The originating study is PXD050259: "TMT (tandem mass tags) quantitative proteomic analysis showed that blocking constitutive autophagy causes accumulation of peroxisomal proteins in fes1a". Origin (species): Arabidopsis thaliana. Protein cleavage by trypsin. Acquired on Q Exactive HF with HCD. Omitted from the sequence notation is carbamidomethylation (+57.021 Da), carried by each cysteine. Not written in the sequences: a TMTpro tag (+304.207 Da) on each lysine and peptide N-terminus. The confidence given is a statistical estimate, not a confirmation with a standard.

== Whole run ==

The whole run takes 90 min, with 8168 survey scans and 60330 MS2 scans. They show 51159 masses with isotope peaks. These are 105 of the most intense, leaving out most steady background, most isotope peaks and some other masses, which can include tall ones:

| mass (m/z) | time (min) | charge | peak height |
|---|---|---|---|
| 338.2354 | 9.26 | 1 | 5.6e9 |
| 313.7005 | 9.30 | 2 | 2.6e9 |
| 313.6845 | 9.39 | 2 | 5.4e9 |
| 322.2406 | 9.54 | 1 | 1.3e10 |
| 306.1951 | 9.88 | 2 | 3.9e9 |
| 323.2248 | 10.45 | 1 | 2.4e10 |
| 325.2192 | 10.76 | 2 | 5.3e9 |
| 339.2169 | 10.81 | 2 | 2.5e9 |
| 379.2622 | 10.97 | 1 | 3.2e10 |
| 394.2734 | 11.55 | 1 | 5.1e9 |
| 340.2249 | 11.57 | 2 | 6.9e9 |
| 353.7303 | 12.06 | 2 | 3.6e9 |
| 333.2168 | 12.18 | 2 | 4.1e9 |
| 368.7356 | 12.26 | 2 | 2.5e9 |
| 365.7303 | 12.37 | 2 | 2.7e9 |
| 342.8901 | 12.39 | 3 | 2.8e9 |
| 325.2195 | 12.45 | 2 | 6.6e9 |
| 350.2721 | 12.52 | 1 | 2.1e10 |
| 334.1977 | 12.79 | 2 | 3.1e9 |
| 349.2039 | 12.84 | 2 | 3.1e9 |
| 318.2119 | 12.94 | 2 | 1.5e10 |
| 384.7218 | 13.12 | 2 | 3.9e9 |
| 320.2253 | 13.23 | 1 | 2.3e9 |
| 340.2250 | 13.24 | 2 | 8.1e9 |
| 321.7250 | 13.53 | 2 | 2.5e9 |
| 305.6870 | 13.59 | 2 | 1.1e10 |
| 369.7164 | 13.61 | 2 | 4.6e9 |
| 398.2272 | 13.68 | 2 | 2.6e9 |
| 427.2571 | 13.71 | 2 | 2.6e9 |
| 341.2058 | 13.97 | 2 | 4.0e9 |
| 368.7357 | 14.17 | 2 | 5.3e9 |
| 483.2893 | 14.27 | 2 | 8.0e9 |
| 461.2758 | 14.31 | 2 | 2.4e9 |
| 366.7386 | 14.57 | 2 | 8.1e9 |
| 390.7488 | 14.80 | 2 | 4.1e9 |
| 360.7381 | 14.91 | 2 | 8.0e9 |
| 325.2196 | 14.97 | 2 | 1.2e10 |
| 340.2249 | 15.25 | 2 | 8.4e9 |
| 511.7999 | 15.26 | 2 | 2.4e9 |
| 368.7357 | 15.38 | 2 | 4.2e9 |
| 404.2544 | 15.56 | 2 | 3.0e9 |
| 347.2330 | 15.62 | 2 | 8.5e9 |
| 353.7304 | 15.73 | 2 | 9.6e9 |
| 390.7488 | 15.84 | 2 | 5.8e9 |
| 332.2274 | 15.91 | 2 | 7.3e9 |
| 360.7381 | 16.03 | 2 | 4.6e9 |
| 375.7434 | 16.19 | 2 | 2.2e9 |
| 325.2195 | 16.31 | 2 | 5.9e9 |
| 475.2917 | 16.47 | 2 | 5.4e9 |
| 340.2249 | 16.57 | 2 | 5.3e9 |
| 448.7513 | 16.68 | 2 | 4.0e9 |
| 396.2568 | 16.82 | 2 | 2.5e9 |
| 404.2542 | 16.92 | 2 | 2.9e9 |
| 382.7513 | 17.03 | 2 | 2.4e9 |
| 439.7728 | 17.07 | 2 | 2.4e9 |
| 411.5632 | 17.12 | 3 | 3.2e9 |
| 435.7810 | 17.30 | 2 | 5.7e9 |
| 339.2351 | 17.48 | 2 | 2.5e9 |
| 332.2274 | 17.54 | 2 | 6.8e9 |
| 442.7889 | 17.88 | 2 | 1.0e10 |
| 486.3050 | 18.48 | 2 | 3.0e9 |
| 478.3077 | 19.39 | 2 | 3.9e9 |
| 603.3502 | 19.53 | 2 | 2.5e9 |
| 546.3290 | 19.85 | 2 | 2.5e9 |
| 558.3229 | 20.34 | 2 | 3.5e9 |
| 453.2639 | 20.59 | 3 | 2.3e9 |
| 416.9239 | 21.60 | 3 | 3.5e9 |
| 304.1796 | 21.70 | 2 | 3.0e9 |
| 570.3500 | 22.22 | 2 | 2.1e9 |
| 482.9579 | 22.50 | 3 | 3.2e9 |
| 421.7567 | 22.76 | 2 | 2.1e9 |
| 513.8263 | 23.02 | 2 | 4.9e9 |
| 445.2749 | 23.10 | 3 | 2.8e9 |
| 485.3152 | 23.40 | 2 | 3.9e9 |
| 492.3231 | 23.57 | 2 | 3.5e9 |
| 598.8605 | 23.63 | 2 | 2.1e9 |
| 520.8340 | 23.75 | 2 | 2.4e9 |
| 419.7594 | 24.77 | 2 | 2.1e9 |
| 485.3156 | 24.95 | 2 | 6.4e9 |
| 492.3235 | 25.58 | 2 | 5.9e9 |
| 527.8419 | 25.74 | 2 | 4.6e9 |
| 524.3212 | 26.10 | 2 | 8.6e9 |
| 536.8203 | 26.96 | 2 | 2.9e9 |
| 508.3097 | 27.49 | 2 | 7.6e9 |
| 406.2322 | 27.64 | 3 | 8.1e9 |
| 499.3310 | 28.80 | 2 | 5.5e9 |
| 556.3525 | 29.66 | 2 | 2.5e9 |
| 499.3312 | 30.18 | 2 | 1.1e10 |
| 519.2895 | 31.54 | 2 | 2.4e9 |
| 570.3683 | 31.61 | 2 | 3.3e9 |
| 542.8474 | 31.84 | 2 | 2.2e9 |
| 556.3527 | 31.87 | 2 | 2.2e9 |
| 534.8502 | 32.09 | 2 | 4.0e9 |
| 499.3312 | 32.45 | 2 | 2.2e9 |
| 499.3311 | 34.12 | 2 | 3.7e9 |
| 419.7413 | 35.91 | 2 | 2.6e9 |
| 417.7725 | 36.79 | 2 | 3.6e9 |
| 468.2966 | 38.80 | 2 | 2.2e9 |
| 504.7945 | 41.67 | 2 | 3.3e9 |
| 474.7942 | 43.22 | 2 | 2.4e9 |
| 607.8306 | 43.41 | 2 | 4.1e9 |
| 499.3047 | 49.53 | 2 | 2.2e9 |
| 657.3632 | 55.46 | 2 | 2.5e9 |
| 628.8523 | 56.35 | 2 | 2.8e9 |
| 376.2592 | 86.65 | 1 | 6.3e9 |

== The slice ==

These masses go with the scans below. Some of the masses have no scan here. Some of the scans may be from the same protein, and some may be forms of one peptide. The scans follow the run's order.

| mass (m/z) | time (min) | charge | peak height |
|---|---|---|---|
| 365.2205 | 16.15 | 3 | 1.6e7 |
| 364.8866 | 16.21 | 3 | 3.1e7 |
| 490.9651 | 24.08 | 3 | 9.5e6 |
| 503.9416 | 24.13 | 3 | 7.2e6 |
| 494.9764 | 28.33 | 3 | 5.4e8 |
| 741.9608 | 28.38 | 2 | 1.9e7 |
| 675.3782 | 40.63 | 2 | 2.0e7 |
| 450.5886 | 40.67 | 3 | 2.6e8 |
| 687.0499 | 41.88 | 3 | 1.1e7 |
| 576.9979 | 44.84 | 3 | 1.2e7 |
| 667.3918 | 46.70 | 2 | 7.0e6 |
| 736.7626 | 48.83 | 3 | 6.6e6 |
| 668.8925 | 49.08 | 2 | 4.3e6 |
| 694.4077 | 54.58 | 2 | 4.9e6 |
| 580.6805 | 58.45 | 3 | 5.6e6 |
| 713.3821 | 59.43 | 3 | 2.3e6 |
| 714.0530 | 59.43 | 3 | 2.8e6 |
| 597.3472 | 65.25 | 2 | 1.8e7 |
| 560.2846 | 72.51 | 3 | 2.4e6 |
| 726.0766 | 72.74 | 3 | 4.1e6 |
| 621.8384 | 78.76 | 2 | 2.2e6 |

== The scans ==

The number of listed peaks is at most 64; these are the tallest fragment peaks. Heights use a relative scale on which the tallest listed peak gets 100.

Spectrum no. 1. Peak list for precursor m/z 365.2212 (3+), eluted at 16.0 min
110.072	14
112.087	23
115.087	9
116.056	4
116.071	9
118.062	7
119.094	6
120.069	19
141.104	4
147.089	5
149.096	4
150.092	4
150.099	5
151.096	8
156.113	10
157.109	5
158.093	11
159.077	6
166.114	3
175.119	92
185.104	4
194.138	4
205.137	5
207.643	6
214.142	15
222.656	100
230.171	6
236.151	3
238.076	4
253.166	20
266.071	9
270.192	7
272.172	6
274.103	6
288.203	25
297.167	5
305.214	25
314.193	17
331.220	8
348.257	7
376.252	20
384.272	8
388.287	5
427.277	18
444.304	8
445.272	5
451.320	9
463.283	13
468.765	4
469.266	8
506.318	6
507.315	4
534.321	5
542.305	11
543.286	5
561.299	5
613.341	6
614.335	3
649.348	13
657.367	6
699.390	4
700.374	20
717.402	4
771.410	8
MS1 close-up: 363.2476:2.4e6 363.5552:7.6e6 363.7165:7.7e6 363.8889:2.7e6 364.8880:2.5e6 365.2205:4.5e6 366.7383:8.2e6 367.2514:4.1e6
Match: ASADLRR as its M+1 isotope
Certainty: 0.99
From: Serine/threonine-protein kinase STN7, chloroplastic (STN7, Q9S713)
Marked peaks:
  222.66 y3++
  175.12 y1
  305.21 tag ion
  112.09 R-NH3 immonium
  376.25 b1
  700.37 y6-NH3
  427.28 y3-NH3
  314.19 y2-NH3
  214.14 y3-NH3++
  649.35 b4
  463.28 b2
  542.31 y4-NH3
  158.09 y1-NH3
  331.22 y2
  444.30 y3
  270.19 internal LR
  348.26 a1
  274.10 internal SAD
  159.08 internal SA
  613.34 y5-NH3
  445.27 b2-H2O
  157.11 y1-H2O
  534.32 b3
  717.40 y6
  699.39 y6-H2O
  166.11 y2++

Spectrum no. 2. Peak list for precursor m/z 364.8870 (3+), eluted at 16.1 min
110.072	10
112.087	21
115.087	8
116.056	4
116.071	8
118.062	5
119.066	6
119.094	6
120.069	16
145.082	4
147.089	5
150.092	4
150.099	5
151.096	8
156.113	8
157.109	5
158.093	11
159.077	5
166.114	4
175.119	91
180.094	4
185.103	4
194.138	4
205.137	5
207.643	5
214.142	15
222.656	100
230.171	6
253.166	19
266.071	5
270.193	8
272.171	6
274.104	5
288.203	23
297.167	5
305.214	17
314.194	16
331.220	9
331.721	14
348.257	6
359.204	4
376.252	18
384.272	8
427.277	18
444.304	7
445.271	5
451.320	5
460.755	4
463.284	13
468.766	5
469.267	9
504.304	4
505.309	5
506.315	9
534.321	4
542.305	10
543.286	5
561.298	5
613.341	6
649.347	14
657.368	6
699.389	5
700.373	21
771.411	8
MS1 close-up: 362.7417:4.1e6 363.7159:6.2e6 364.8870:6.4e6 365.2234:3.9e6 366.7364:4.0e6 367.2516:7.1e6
Match: ASADLRR
Certainty: 0.99
From: Serine/threonine-protein kinase STN7, chloroplastic (STN7, Q9S713)
Marked peaks:
  222.66 y3++
  175.12 y1
  112.09 R-NH3 immonium
  700.37 y6-NH3
  427.28 y3-NH3
  376.25 b1
  305.21 tag ion
  314.19 y2-NH3
  214.14 y3-NH3++
  649.35 b4
  463.28 b2
  158.09 y1-NH3
  542.31 y4-NH3
  331.22 y2
  270.19 internal LR
  444.30 y3
  348.26 a1
  613.34 y5-NH3
  445.27 b2-H2O
  159.08 internal SA
  274.10 internal SAD
  157.11 y1-H2O
  699.39 y6-H2O
  534.32 b3
  359.20 y6++
  166.11 y2++

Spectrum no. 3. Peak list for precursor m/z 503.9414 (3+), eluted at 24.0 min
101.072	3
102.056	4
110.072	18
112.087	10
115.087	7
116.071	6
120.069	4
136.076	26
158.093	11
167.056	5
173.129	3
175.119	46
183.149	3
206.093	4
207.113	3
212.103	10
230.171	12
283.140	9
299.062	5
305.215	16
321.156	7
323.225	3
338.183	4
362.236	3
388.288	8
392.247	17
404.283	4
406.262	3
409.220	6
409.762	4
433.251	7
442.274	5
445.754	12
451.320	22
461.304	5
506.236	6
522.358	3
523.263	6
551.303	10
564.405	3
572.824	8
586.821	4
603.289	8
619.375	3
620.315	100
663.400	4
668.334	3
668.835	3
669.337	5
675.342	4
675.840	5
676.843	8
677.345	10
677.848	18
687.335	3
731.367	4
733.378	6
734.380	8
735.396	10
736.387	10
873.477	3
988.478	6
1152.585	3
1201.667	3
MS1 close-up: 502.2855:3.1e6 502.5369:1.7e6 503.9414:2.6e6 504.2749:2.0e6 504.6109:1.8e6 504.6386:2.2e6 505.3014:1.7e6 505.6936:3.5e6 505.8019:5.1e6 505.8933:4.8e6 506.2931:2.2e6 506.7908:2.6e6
Match: SINRDPNAYR
Certainty: 0.99
From: Protein Ycf2 (ycf2-A, P56786)
Marked peaks:
  620.32 y5
  175.12 y1
  136.08 Y immonium
  392.25 b1
  305.22 tag ion
  445.75 b5++
  158.09 y1-NH3
  112.09 R-NH3 immonium
  551.30 b7++
  212.10 internal PN
  283.14 internal PNA
  603.29 y5-NH3
  321.16 y2-NH3
  409.22 y3
  523.26 y4
  506.24 y4-NH3
  338.18 y2
  586.82 b8++
  619.38 b3
  873.48 b5-NH3

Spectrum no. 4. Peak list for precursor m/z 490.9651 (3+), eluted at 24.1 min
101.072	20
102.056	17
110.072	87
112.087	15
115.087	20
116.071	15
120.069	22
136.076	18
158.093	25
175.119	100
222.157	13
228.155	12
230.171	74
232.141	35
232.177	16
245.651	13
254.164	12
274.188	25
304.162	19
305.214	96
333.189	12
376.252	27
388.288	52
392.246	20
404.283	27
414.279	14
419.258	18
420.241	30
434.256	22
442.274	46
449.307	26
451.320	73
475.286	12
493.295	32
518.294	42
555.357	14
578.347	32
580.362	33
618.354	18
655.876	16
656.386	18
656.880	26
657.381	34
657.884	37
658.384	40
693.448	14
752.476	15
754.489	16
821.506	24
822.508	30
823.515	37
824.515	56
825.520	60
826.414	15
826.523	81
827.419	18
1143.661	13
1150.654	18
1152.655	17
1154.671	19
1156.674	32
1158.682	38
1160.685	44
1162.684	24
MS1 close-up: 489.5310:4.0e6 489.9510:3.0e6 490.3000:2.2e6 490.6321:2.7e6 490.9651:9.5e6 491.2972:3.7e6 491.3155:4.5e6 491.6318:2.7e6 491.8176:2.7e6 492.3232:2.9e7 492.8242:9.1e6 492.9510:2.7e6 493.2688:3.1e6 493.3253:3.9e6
Match: none found

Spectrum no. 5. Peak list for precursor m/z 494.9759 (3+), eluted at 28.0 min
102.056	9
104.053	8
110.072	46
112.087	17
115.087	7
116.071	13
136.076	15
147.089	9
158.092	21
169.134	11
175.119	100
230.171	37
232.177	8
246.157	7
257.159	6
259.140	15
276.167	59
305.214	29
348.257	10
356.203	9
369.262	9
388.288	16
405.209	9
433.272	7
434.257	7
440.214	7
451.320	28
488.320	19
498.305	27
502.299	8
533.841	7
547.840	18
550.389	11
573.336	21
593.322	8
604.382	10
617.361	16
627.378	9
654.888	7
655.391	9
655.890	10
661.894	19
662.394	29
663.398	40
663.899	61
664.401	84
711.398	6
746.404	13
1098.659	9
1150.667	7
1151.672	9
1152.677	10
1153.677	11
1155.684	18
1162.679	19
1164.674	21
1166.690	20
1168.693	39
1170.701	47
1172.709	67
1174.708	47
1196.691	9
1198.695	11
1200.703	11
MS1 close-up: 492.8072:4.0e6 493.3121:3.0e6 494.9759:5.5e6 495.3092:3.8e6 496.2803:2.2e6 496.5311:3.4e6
Match: KEEVITR
Certainty: 0.99
From: Large ribosomal subunit protein eL31x (RPL31C, P51420)
Marked peaks:
  175.12 y1
  276.17 y2
  305.21 tag ion
  498.31 b3++
  158.09 y1-NH3
  488.32 y4
  547.84 b4++
  112.09 R-NH3 immonium
  617.36 y5
  259.14 y2-NH3
  746.40 y6
  604.38 b5++
  369.26 b1++
  102.06 E immonium

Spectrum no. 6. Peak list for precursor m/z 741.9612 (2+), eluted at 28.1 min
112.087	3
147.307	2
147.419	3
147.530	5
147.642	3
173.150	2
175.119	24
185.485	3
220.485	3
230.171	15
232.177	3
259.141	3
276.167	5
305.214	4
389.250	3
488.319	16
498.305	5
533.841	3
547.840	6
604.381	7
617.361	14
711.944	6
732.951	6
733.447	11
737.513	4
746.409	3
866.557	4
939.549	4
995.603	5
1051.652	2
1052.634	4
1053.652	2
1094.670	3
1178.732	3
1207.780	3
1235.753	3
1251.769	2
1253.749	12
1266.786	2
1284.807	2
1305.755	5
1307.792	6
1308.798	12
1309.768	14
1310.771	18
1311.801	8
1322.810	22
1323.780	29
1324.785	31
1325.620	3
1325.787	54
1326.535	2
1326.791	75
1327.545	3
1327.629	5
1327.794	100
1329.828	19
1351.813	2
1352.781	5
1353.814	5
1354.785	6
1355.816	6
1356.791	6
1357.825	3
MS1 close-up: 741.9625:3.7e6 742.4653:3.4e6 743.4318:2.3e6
Same neutral mass as scan 5, in a different charge state and at about the same time. The peaks in common include scan 5's b4++, b5++, y1, y2, y4, y5 and y6.
Match: KEEVITR
Certainty: 0.99
From: Large ribosomal subunit protein eL31x (RPL31C, P51420)
Marked peaks:
  175.12 y1
  488.32 y4
  617.36 y5
  1308.80 b6
  733.45 p-NH3++
  604.38 b5++
  732.95 p-H2O++
  547.84 b4++
  995.60 b3
  276.17 y2
  866.56 b2
  305.21 tag ion
  737.51 b1
  389.25 y3
  1094.67 b4
  746.41 y6
  112.09 R-NH3 immonium
  259.14 y2-NH3

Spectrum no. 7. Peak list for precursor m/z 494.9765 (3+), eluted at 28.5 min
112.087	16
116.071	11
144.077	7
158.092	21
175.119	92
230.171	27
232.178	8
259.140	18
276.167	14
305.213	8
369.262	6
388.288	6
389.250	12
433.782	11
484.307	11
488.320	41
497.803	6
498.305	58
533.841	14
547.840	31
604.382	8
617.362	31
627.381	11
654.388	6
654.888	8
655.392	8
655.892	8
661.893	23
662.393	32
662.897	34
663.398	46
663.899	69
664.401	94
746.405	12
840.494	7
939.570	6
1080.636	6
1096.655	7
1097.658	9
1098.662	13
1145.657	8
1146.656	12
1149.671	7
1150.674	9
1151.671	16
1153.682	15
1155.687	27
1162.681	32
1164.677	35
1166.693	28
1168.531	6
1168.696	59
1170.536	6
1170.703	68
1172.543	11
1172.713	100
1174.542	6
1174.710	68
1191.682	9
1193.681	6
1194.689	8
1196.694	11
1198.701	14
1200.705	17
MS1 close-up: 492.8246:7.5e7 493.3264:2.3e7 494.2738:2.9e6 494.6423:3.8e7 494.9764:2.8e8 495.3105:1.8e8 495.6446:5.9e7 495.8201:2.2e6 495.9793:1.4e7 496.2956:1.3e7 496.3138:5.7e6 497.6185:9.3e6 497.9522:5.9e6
The same neutral mass as scan 6, at another charge and at about the same time. Shared peaks include that scan's b4++, b5++, y1, y2, y3, y4, y5 and y6.
Match: KEEVITR
Certainty: 0.99
From: Large ribosomal subunit protein eL31x (RPL31C, P51420)
Marked peaks:
  175.12 y1
  498.31 b3++
  488.32 y4
  617.36 y5
  547.84 b4++
  158.09 y1-NH3
  259.14 y2-NH3
  112.09 R-NH3 immonium
  276.17 y2
  746.41 y6
  389.25 y3
  433.78 b2++
  604.38 b5++
  305.21 tag ion
  369.26 b1++

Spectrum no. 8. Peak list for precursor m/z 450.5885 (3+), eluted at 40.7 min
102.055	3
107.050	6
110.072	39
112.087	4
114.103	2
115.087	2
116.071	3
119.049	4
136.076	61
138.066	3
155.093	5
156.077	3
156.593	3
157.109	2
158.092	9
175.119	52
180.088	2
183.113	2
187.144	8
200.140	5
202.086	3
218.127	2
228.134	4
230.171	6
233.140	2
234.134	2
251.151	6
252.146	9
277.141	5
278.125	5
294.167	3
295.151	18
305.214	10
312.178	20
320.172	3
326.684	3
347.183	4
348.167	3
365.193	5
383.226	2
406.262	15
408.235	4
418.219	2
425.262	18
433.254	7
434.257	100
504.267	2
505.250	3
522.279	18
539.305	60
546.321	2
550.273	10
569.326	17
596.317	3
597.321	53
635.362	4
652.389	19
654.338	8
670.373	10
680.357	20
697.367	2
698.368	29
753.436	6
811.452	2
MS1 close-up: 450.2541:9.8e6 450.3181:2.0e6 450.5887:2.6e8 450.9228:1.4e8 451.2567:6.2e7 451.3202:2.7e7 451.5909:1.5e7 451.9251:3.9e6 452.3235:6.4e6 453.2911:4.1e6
Match: EYTINLHR
Certainty: 0.99
From: Large ribosomal subunit protein eL31x (RPL31C, P51420) (or a close relative)
Marked peaks:
  434.26 b1
  136.08 Y immonium
  539.31 y4
  597.32 b2
  175.12 y1
  110.07 H immonium
  698.37 b3
  680.36 b3-H2O
  312.18 y2
  652.39 y5
  425.26 y3
  522.28 y4-NH3
  295.15 y2-NH3
  569.33 a2
  406.26 a1
  305.21 tag ion
  670.37 a3
  158.09 y1-NH3
  251.15 internal LH
  753.44 y6
  365.19 internal NLH
  200.14 internal IN-CO
  408.24 y3-NH3
  228.13 internal IN
  112.09 R-NH3 immonium
  635.36 y5-NH3
  294.17 y2-H2O
  156.59 y2++
  102.06 E immonium
  157.11 y1-H2O
  811.45 b4

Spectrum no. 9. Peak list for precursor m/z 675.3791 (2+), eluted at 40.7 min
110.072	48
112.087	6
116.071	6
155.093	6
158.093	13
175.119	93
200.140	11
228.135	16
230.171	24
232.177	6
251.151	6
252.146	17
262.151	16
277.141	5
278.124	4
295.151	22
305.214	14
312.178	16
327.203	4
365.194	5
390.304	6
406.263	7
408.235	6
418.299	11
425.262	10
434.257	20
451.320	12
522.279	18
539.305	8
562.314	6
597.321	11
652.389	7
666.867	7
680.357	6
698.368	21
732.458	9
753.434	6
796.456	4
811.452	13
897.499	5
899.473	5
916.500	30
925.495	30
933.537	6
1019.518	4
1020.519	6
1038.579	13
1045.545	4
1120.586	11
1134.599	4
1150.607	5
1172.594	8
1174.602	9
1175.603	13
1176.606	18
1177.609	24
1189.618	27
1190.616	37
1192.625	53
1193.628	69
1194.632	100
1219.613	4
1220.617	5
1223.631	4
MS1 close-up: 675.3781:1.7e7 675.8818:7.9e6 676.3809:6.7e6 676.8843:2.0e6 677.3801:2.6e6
The same neutral mass as scan 8, in a different charge state and at about the same time. Recurring here: scan 8's b3, b4, y1, y2, y3, y4, y5 and y6.
Match: EYTINLHR
Certainty: 0.99
From: Large ribosomal subunit protein eL31x (RPL31C, P51420) (or a close relative)
Marked peaks:
  175.12 y1
  110.07 H immonium
  925.50 b5
  916.50 y7
  295.15 y2-NH3
  698.37 b3
  434.26 b1
  522.28 y4-NH3
  228.14 internal IN
  312.18 y2
  305.21 tag ion
  158.09 y1-NH3
  811.45 b4
  1038.58 b6
  200.14 internal IN-CO
  597.32 b2
  425.26 y3
  539.31 y4
  652.39 y5
  666.87 p-NH3++
  406.26 a1
  753.43 y6
  251.15 internal LH
  680.36 b3-H2O
  408.24 y3-NH3
  112.09 R-NH3 immonium
  899.47 y7-NH3
  365.19 internal NLH
  897.50 a5

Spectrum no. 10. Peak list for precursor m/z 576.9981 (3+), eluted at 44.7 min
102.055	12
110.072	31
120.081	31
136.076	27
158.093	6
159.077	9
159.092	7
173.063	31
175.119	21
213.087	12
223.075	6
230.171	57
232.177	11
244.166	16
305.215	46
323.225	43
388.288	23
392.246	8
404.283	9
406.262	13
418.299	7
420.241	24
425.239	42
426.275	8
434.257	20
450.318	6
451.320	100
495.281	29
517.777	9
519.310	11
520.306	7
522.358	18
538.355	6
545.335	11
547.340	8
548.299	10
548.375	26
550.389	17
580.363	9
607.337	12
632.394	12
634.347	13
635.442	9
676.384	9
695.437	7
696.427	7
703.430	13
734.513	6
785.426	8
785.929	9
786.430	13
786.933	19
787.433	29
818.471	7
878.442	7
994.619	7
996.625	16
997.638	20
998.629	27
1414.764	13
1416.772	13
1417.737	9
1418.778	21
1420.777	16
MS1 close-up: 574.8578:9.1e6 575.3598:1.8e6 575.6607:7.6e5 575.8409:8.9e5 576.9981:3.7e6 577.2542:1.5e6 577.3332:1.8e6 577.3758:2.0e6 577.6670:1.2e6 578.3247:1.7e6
Match: EIESDRFPK
Certainty: 0.99
From: Protein Ycf2 (ycf2-A, P56786)
Marked peaks:
  451.32 y1
  305.22 tag ion
  120.08 F immonium
  548.38 y2
  434.26 b1
  406.26 a1
  102.06 E immonium
  676.38 b3
  517.78 b6++
  426.28 y4++
  547.34 b2
  878.44 b5
  695.44 y3

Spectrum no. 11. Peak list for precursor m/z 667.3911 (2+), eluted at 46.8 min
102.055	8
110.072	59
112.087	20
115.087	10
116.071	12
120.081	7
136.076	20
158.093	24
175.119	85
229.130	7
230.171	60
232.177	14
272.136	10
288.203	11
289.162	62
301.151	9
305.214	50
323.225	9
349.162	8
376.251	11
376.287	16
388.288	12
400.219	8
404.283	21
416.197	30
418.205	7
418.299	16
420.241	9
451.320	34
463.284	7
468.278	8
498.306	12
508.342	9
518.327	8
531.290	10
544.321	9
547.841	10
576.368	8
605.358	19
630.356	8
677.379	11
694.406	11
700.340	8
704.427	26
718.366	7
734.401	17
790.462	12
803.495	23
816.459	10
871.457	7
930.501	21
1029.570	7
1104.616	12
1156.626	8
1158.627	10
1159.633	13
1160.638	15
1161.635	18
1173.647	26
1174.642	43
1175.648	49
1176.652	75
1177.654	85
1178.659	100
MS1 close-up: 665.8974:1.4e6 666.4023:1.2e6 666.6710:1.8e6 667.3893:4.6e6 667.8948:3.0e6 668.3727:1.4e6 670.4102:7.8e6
Match: VNSVVLEGGR
Certainty: 0.99
From: FAD dependent oxidoreductase domain-containing protein (AXX17_At5g67360, A0A178UIA1)
Marked peaks:
  175.12 y1
  289.16 y3
  305.21 tag ion
  704.43 b4
  158.09 y1-NH3
  803.50 b5
  930.50 y9
  404.28 b1
  112.09 R-NH3 immonium
  605.36 b3
  376.29 a1
  531.29 y5
  272.14 y3-NH3
  816.46 y8
  301.15 internal NSV
  102.06 E immonium
  630.36 y6
  518.33 b2
  400.22 y8-NH3++
  418.21 y4

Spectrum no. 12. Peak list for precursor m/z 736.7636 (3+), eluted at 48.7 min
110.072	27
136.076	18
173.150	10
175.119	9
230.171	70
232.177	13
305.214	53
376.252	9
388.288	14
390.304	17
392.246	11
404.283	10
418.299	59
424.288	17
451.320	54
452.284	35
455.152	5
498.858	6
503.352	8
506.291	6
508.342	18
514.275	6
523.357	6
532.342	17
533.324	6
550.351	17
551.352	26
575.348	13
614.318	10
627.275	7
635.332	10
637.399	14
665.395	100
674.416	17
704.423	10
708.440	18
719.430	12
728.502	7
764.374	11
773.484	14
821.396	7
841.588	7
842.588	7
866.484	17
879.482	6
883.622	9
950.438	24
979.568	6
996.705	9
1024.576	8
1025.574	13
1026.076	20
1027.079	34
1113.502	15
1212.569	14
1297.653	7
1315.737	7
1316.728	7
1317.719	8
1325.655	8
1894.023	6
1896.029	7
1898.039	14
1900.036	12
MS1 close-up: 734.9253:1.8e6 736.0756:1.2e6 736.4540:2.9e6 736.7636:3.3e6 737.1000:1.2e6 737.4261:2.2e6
Match: SNEEGEYVLKK
Certainty: 0.99
From: Serine/threonine-protein kinase STN7, chloroplastic (STN7, Q9S713)
Marked peaks:
  451.32 y1
  305.21 tag ion
  950.44 b6
  136.08 Y immonium
  1113.50 b7
  1212.57 b8
  764.37 b4
  392.25 b1
  635.33 b3
  883.62 y2
  996.71 y3
  1325.66 b9
  1297.65 a9
  821.40 b5
  879.48 b10++
  498.86 y3++
  506.29 b2

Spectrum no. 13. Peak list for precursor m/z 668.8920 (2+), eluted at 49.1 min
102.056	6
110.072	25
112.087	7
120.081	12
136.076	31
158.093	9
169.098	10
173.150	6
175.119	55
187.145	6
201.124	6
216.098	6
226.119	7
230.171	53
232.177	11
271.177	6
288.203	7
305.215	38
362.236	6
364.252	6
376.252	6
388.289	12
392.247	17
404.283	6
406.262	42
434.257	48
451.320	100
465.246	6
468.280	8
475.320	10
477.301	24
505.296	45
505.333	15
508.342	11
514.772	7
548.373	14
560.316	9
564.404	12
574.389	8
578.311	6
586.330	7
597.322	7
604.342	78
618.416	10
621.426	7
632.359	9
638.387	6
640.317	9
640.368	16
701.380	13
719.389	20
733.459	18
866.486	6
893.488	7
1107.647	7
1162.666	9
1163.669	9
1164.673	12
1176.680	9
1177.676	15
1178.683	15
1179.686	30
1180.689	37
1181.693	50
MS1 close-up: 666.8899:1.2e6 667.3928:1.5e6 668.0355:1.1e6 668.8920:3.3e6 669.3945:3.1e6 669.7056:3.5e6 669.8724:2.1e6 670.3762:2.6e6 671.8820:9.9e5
Match: SIIDTNTIR
Certainty: 0.99
From: Protein Ycf2 (ycf2-A, P56786)
Marked peaks:
  604.34 y5
  175.12 y1
  305.22 tag ion
  392.25 b1
  505.33 b2
  1164.67 b8 2nd isotope
  618.42 b3
  1163.67 b8 isotope
  158.09 y1-NH3
  1162.67 b8
  586.33 y5-H2O
  112.09 R-NH3 immonium
  288.20 y2
  364.25 a1
  271.18 y2-NH3

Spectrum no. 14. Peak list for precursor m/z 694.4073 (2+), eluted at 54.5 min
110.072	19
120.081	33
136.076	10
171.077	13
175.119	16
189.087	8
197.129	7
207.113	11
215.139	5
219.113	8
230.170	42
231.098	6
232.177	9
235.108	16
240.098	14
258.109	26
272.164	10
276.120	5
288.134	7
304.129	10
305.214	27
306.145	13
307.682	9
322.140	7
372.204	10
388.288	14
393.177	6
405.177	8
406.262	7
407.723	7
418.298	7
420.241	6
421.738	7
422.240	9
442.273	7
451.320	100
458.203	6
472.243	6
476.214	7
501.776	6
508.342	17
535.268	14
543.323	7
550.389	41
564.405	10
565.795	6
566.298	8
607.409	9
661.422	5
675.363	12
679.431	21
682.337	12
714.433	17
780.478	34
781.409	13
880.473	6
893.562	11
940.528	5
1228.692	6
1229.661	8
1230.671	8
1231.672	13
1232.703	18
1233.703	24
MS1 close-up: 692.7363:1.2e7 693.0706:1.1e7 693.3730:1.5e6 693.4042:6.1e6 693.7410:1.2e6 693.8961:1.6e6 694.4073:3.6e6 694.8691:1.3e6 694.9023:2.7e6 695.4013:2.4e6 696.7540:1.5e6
Match: DDFVVGK
Certainty: 0.98
From: Serine/threonine-protein kinase STN7, chloroplastic (STN7, Q9S713)
Marked peaks:
  451.32 y1
  120.08 F immonium
  305.21 tag ion
  508.34 y2
  535.27 b2
  781.41 b4
  682.34 b3
  607.41 y3
  420.24 b1
  880.47 b5

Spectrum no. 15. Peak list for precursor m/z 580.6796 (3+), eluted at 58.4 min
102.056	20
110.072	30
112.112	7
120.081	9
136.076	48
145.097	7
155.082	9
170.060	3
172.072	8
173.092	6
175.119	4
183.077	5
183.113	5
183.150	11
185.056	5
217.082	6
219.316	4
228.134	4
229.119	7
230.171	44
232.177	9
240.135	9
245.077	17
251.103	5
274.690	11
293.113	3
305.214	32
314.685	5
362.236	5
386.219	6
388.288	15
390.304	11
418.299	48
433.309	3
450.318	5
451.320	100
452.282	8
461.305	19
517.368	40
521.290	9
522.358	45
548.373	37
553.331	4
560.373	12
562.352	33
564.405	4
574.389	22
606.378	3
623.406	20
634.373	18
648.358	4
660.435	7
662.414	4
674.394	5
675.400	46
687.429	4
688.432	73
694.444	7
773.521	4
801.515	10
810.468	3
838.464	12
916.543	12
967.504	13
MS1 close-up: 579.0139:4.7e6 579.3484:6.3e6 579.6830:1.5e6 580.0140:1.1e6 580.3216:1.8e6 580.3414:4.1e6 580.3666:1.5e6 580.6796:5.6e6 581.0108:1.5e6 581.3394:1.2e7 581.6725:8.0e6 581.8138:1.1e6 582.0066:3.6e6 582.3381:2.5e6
Match: SEIHIYELK
Certainty: 0.25
Also possible: anything else (0.75)
From: Protein Ycf2 (ycf2-A, P56786), if the peptide is right
Marked peaks:
  451.32 y1
  136.08 Y immonium
  305.21 tag ion
  110.07 H immonium
  102.06 E immonium
  634.37 b3
  521.29 b2
  386.22 b4++
  564.41 y2
  433.31 y1-H2O
  606.38 a3

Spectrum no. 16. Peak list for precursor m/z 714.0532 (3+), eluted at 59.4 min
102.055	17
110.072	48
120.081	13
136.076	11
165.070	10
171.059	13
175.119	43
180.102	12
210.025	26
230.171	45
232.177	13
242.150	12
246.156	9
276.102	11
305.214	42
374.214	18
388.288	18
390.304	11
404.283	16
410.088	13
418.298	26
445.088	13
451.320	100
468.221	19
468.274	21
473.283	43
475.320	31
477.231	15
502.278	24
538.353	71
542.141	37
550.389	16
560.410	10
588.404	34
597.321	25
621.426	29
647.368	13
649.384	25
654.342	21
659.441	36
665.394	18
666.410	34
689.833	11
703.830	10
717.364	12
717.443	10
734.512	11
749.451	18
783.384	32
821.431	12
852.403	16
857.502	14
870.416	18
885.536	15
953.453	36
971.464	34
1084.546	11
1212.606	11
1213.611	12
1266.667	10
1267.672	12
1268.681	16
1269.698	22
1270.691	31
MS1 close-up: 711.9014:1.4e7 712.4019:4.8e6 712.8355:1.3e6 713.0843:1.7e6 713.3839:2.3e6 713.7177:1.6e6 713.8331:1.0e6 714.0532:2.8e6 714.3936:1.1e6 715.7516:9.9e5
Match: YEGESTLAGLM(ox)QSK as its M+2 isotope
Certainty: 0.99
From: Serine/threonine-protein kinase STN7, chloroplastic (STN7, Q9S713)
Marked peaks:
  451.32 y1
  538.35 y2
  305.21 tag ion
  953.45 b6-H2O
  971.46 b6
  666.41 y3
  783.38 b4
  649.38 y3-NH3
  597.32 b2
  654.34 b3
  468.27 b1
  749.45 y4-CH4SO
  870.42 b5
  102.06 E immonium
  852.40 b5-H2O
  242.15 internal LAG
  1213.61 b9 isotope
  1212.61 b9
  136.08 Y immonium
  1084.55 b7

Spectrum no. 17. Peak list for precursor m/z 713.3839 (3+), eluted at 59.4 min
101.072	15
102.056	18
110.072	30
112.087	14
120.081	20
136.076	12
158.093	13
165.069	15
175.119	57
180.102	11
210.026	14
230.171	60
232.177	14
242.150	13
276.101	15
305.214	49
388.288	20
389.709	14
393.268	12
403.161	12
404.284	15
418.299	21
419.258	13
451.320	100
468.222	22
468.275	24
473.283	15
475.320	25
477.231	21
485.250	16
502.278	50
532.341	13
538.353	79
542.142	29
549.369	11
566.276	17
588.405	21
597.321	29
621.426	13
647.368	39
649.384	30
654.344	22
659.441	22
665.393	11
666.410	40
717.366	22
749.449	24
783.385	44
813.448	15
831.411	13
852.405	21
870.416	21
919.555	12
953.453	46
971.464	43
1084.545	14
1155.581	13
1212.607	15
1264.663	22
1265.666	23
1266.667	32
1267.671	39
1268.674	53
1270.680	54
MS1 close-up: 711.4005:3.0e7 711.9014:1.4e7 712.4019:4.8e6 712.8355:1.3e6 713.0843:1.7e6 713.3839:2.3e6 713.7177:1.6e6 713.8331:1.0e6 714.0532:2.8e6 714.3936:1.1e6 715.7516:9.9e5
Match: YEGESTLAGLM(ox)QSK
Certainty: 0.99
From: Serine/threonine-protein kinase STN7, chloroplastic (STN7, Q9S713)
Marked peaks:
  451.32 y1
  538.35 y2
  305.21 tag ion
  953.45 b6-H2O
  783.39 b4
  971.46 b6
  666.41 y3
  649.38 y3-NH3
  597.32 b2
  749.45 y4-CH4SO
  468.28 b1
  654.34 b3
  870.42 b5
  852.41 b5-H2O
  102.06 E immonium
  101.07 Q immonium
  1212.61 b9
  813.45 y4
  1084.55 b7
  1155.58 b8
  242.15 internal LAG
  136.08 Y immonium
  919.56 y6-CH4SO

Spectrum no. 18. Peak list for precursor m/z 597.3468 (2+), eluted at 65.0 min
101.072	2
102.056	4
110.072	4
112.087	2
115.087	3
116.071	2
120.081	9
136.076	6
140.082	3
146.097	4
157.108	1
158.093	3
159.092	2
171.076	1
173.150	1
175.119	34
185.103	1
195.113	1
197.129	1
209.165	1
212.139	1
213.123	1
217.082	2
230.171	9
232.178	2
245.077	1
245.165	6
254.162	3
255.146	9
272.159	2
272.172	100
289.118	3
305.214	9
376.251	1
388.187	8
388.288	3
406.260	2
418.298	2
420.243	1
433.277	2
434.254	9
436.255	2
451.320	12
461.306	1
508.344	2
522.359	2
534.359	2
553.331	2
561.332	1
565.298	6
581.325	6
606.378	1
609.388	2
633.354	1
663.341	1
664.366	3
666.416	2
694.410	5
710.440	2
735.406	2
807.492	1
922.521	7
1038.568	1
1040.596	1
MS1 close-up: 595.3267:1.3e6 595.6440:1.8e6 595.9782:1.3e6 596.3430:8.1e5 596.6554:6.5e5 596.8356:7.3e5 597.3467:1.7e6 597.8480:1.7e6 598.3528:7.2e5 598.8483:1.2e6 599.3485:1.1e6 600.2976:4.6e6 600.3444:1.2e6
Match: EFLLDPR
Certainty: 0.95
From: Serine/threonine-protein kinase STN7, chloroplastic (STN7, Q9S713)
Marked peaks:
  272.17 y2
  175.12 y1
  255.15 y2-NH3
  434.25 b1
  305.21 tag ion
  120.08 F immonium
  922.52 b5
  581.33 b2
  694.41 b3
  102.06 E immonium
  254.16 y2-H2O
  158.09 y1-NH3
  406.26 a1
  112.09 R-NH3 immonium
  553.33 a2
  666.42 a3
  157.11 y1-H2O
  807.49 b4

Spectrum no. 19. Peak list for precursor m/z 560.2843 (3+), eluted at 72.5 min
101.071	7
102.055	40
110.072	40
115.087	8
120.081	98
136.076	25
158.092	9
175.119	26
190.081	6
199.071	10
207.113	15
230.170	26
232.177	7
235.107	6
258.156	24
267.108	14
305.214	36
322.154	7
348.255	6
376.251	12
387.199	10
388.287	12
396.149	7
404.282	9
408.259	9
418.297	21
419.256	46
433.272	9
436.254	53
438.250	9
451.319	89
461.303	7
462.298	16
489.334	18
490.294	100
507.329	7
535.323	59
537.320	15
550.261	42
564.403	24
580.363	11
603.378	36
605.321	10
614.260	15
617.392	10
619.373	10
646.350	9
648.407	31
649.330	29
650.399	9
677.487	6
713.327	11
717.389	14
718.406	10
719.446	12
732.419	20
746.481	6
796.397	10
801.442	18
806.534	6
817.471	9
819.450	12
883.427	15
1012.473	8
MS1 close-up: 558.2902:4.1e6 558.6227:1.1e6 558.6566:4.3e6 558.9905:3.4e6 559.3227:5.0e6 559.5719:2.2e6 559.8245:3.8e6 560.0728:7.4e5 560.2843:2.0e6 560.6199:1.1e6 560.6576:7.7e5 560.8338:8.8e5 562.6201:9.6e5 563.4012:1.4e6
Match: NALESFVYEM(ox)R
Certainty: 0.99
From: Heat shock 70 kDa protein 16 (HSP70-16, Q9SAB1)
Marked peaks:
  490.29 b2
  120.08 F immonium
  419.26 b1
  550.26 y4-CH4SO
  102.06 E immonium
  603.38 b3
  305.21 tag ion
  649.33 y5-CH4SO
  175.12 y1
  136.08 Y immonium
  258.16 y2-CH4SO
  732.42 b4
  801.44 b5-H2O
  462.30 a2
  883.43 y7-CH4SO
  614.26 y4
  819.45 b5
  713.33 y5
  796.40 y6-CH4SO
  387.20 y3-CH4SO
  158.09 y1-NH3
  1012.47 y8-CH4SO
  322.15 y2

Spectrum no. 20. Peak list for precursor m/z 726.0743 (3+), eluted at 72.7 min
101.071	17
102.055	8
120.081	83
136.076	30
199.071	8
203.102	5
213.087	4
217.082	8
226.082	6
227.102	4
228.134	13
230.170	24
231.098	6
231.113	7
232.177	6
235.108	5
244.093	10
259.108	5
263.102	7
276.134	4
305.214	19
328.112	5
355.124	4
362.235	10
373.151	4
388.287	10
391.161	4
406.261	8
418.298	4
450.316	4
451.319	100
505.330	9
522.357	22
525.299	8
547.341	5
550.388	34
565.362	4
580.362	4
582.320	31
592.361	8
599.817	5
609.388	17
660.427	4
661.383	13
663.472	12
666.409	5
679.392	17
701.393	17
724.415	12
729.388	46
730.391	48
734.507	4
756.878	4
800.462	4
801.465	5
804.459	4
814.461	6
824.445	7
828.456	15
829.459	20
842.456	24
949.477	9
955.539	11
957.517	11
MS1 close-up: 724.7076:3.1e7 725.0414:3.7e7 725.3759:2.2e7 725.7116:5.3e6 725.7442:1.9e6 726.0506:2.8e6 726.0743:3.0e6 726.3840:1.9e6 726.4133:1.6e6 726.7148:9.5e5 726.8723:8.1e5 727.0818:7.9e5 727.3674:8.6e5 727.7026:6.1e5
Match: TVSSYLNEENALVK as its M+1 isotope
Certainty: 0.85
Also possible: TVSSYLNEEN(deam)ALVK (0.10)
A deamidated peptide is hard to tell from a heavier isotope of the unmodified one.
From: FAD dependent oxidoreductase domain-containing protein (AXX17_At5g67360, A0A178UIA1)
Marked peaks under the best match:
  451.32 y1
  550.39 y2
  136.08 Y immonium
  842.46 b5
  305.21 tag ion
  679.39 b4
  661.38 b4-H2O
  663.47 y3
  955.54 b6
  505.33 b2
  406.26 b1
  102.06 E immonium
  592.36 b3
  824.45 b5-H2O
  814.46 a5
  734.51 y4

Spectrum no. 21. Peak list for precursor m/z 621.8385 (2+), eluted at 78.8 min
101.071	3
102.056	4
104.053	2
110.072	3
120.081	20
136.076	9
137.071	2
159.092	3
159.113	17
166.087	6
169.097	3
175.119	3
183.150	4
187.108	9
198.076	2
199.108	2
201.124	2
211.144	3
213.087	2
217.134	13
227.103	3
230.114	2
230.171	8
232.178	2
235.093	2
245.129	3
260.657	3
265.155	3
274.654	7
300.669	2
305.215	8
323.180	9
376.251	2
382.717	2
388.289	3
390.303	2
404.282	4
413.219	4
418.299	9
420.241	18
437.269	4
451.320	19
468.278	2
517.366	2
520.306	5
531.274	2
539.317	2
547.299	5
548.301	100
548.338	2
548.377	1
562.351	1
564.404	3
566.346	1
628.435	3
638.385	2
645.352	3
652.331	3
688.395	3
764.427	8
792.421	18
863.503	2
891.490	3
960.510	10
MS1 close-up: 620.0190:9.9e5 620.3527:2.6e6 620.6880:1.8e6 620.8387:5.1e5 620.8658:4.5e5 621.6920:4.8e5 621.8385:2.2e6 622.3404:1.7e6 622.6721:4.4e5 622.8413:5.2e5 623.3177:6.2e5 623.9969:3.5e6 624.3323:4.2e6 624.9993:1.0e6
Match: DQPFVSVF
Certainty: 0.99
From: Protein Ycf2 (ycf2-A, P56786)
Marked peaks:
  548.30 b2
  120.08 F immonium
  420.24 b1
  792.42 b4
  159.11 internal VS-CO
  217.13 internal PF-CO
  960.51 b6-H2O
  187.11 internal VS
  764.43 a4
  305.22 tag ion
  166.09 y1
  520.31 a2
  245.13 internal PF
  645.35 b3
  891.49 b5
  169.10 internal VS-H2O
  265.16 y2
  101.07 Q immonium
  531.27 b2-NH3

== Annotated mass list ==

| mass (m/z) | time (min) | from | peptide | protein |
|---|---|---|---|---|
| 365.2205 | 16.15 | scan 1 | ASADLRR as its M+1 isotope | STN7 |
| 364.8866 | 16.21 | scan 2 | ASADLRR | STN7 |
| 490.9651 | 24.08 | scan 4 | unassigned | - |
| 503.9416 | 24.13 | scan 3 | SINRDPNAYR | ycf2-A |
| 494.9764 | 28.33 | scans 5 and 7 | KEEVITR | RPL31C |
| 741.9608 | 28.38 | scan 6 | KEEVITR | RPL31C |
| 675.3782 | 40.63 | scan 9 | EYTINLHR | RPL31C (or a close relative) |
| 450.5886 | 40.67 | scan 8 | EYTINLHR | RPL31C (or a close relative) |
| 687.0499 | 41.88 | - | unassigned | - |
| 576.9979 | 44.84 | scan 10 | EIESDRFPK | ycf2-A |
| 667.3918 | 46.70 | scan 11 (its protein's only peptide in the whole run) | VNSVVLEGGR | FAD dependent oxidoreductase domain-containing protein (A0A178UIA1) (rests on one peptide) |
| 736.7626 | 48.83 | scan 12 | SNEEGEYVLKK | STN7 |
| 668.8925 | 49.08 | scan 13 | SIIDTNTIR | ycf2-A |
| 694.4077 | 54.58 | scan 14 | DDFVVGK | STN7 |
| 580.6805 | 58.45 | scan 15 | SEIHIYELK (only a guess) | ycf2-A, if the peptide is right |
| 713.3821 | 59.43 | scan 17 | YEGESTLAGLM(ox)QSK | STN7 |
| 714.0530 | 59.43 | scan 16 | YEGESTLAGLM(ox)QSK as its M+2 isotope | STN7 |
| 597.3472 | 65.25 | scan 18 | EFLLDPR | STN7 |
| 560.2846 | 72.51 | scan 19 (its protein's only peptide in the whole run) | NALESFVYEM(ox)R | HSP70-16 (rests on one peptide) |
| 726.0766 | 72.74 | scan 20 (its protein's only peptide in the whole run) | TVSSYLNEENALVK as its M+1 isotope | FAD dependent oxidoreductase domain-containing protein (A0A178UIA1) (rests on one peptide) |
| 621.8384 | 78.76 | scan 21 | DQPFVSVF | ycf2-A |

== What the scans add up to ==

- Scans 1, 2, 12, 14, 16, 17 and 18: 5 peptides of Serine/threonine-protein kinase STN7, chloroplastic (STN7, Q9S713). These scans cover residues 132-138, 158-168, 215-228, 315-321 and 407-413 of its 562 residues.
- Scans 3, 10, 13 and 21: 4 peptides of Protein Ycf2 (ycf2-A, P56786). These scans cover residues 446-454, 804-813, 1876-1884 and 2180-2187 of its 2294 residues. Scan 15 may belong here too.
- Scans 5, 6, 7, 8 and 9: 2 peptides of Large ribosomal subunit protein eL31x (RPL31C, P51420). These scans cover residues 8-22 of its 119 residues. 1 of the peptides could also come from a close relative.
- Scans 11 and 20: 2 peptides of FAD dependent oxidoreductase domain-containing protein (AXX17_At5g67360, A0A178UIA1). These scans cover residues 202-211 and 320-333 of its 409 residues.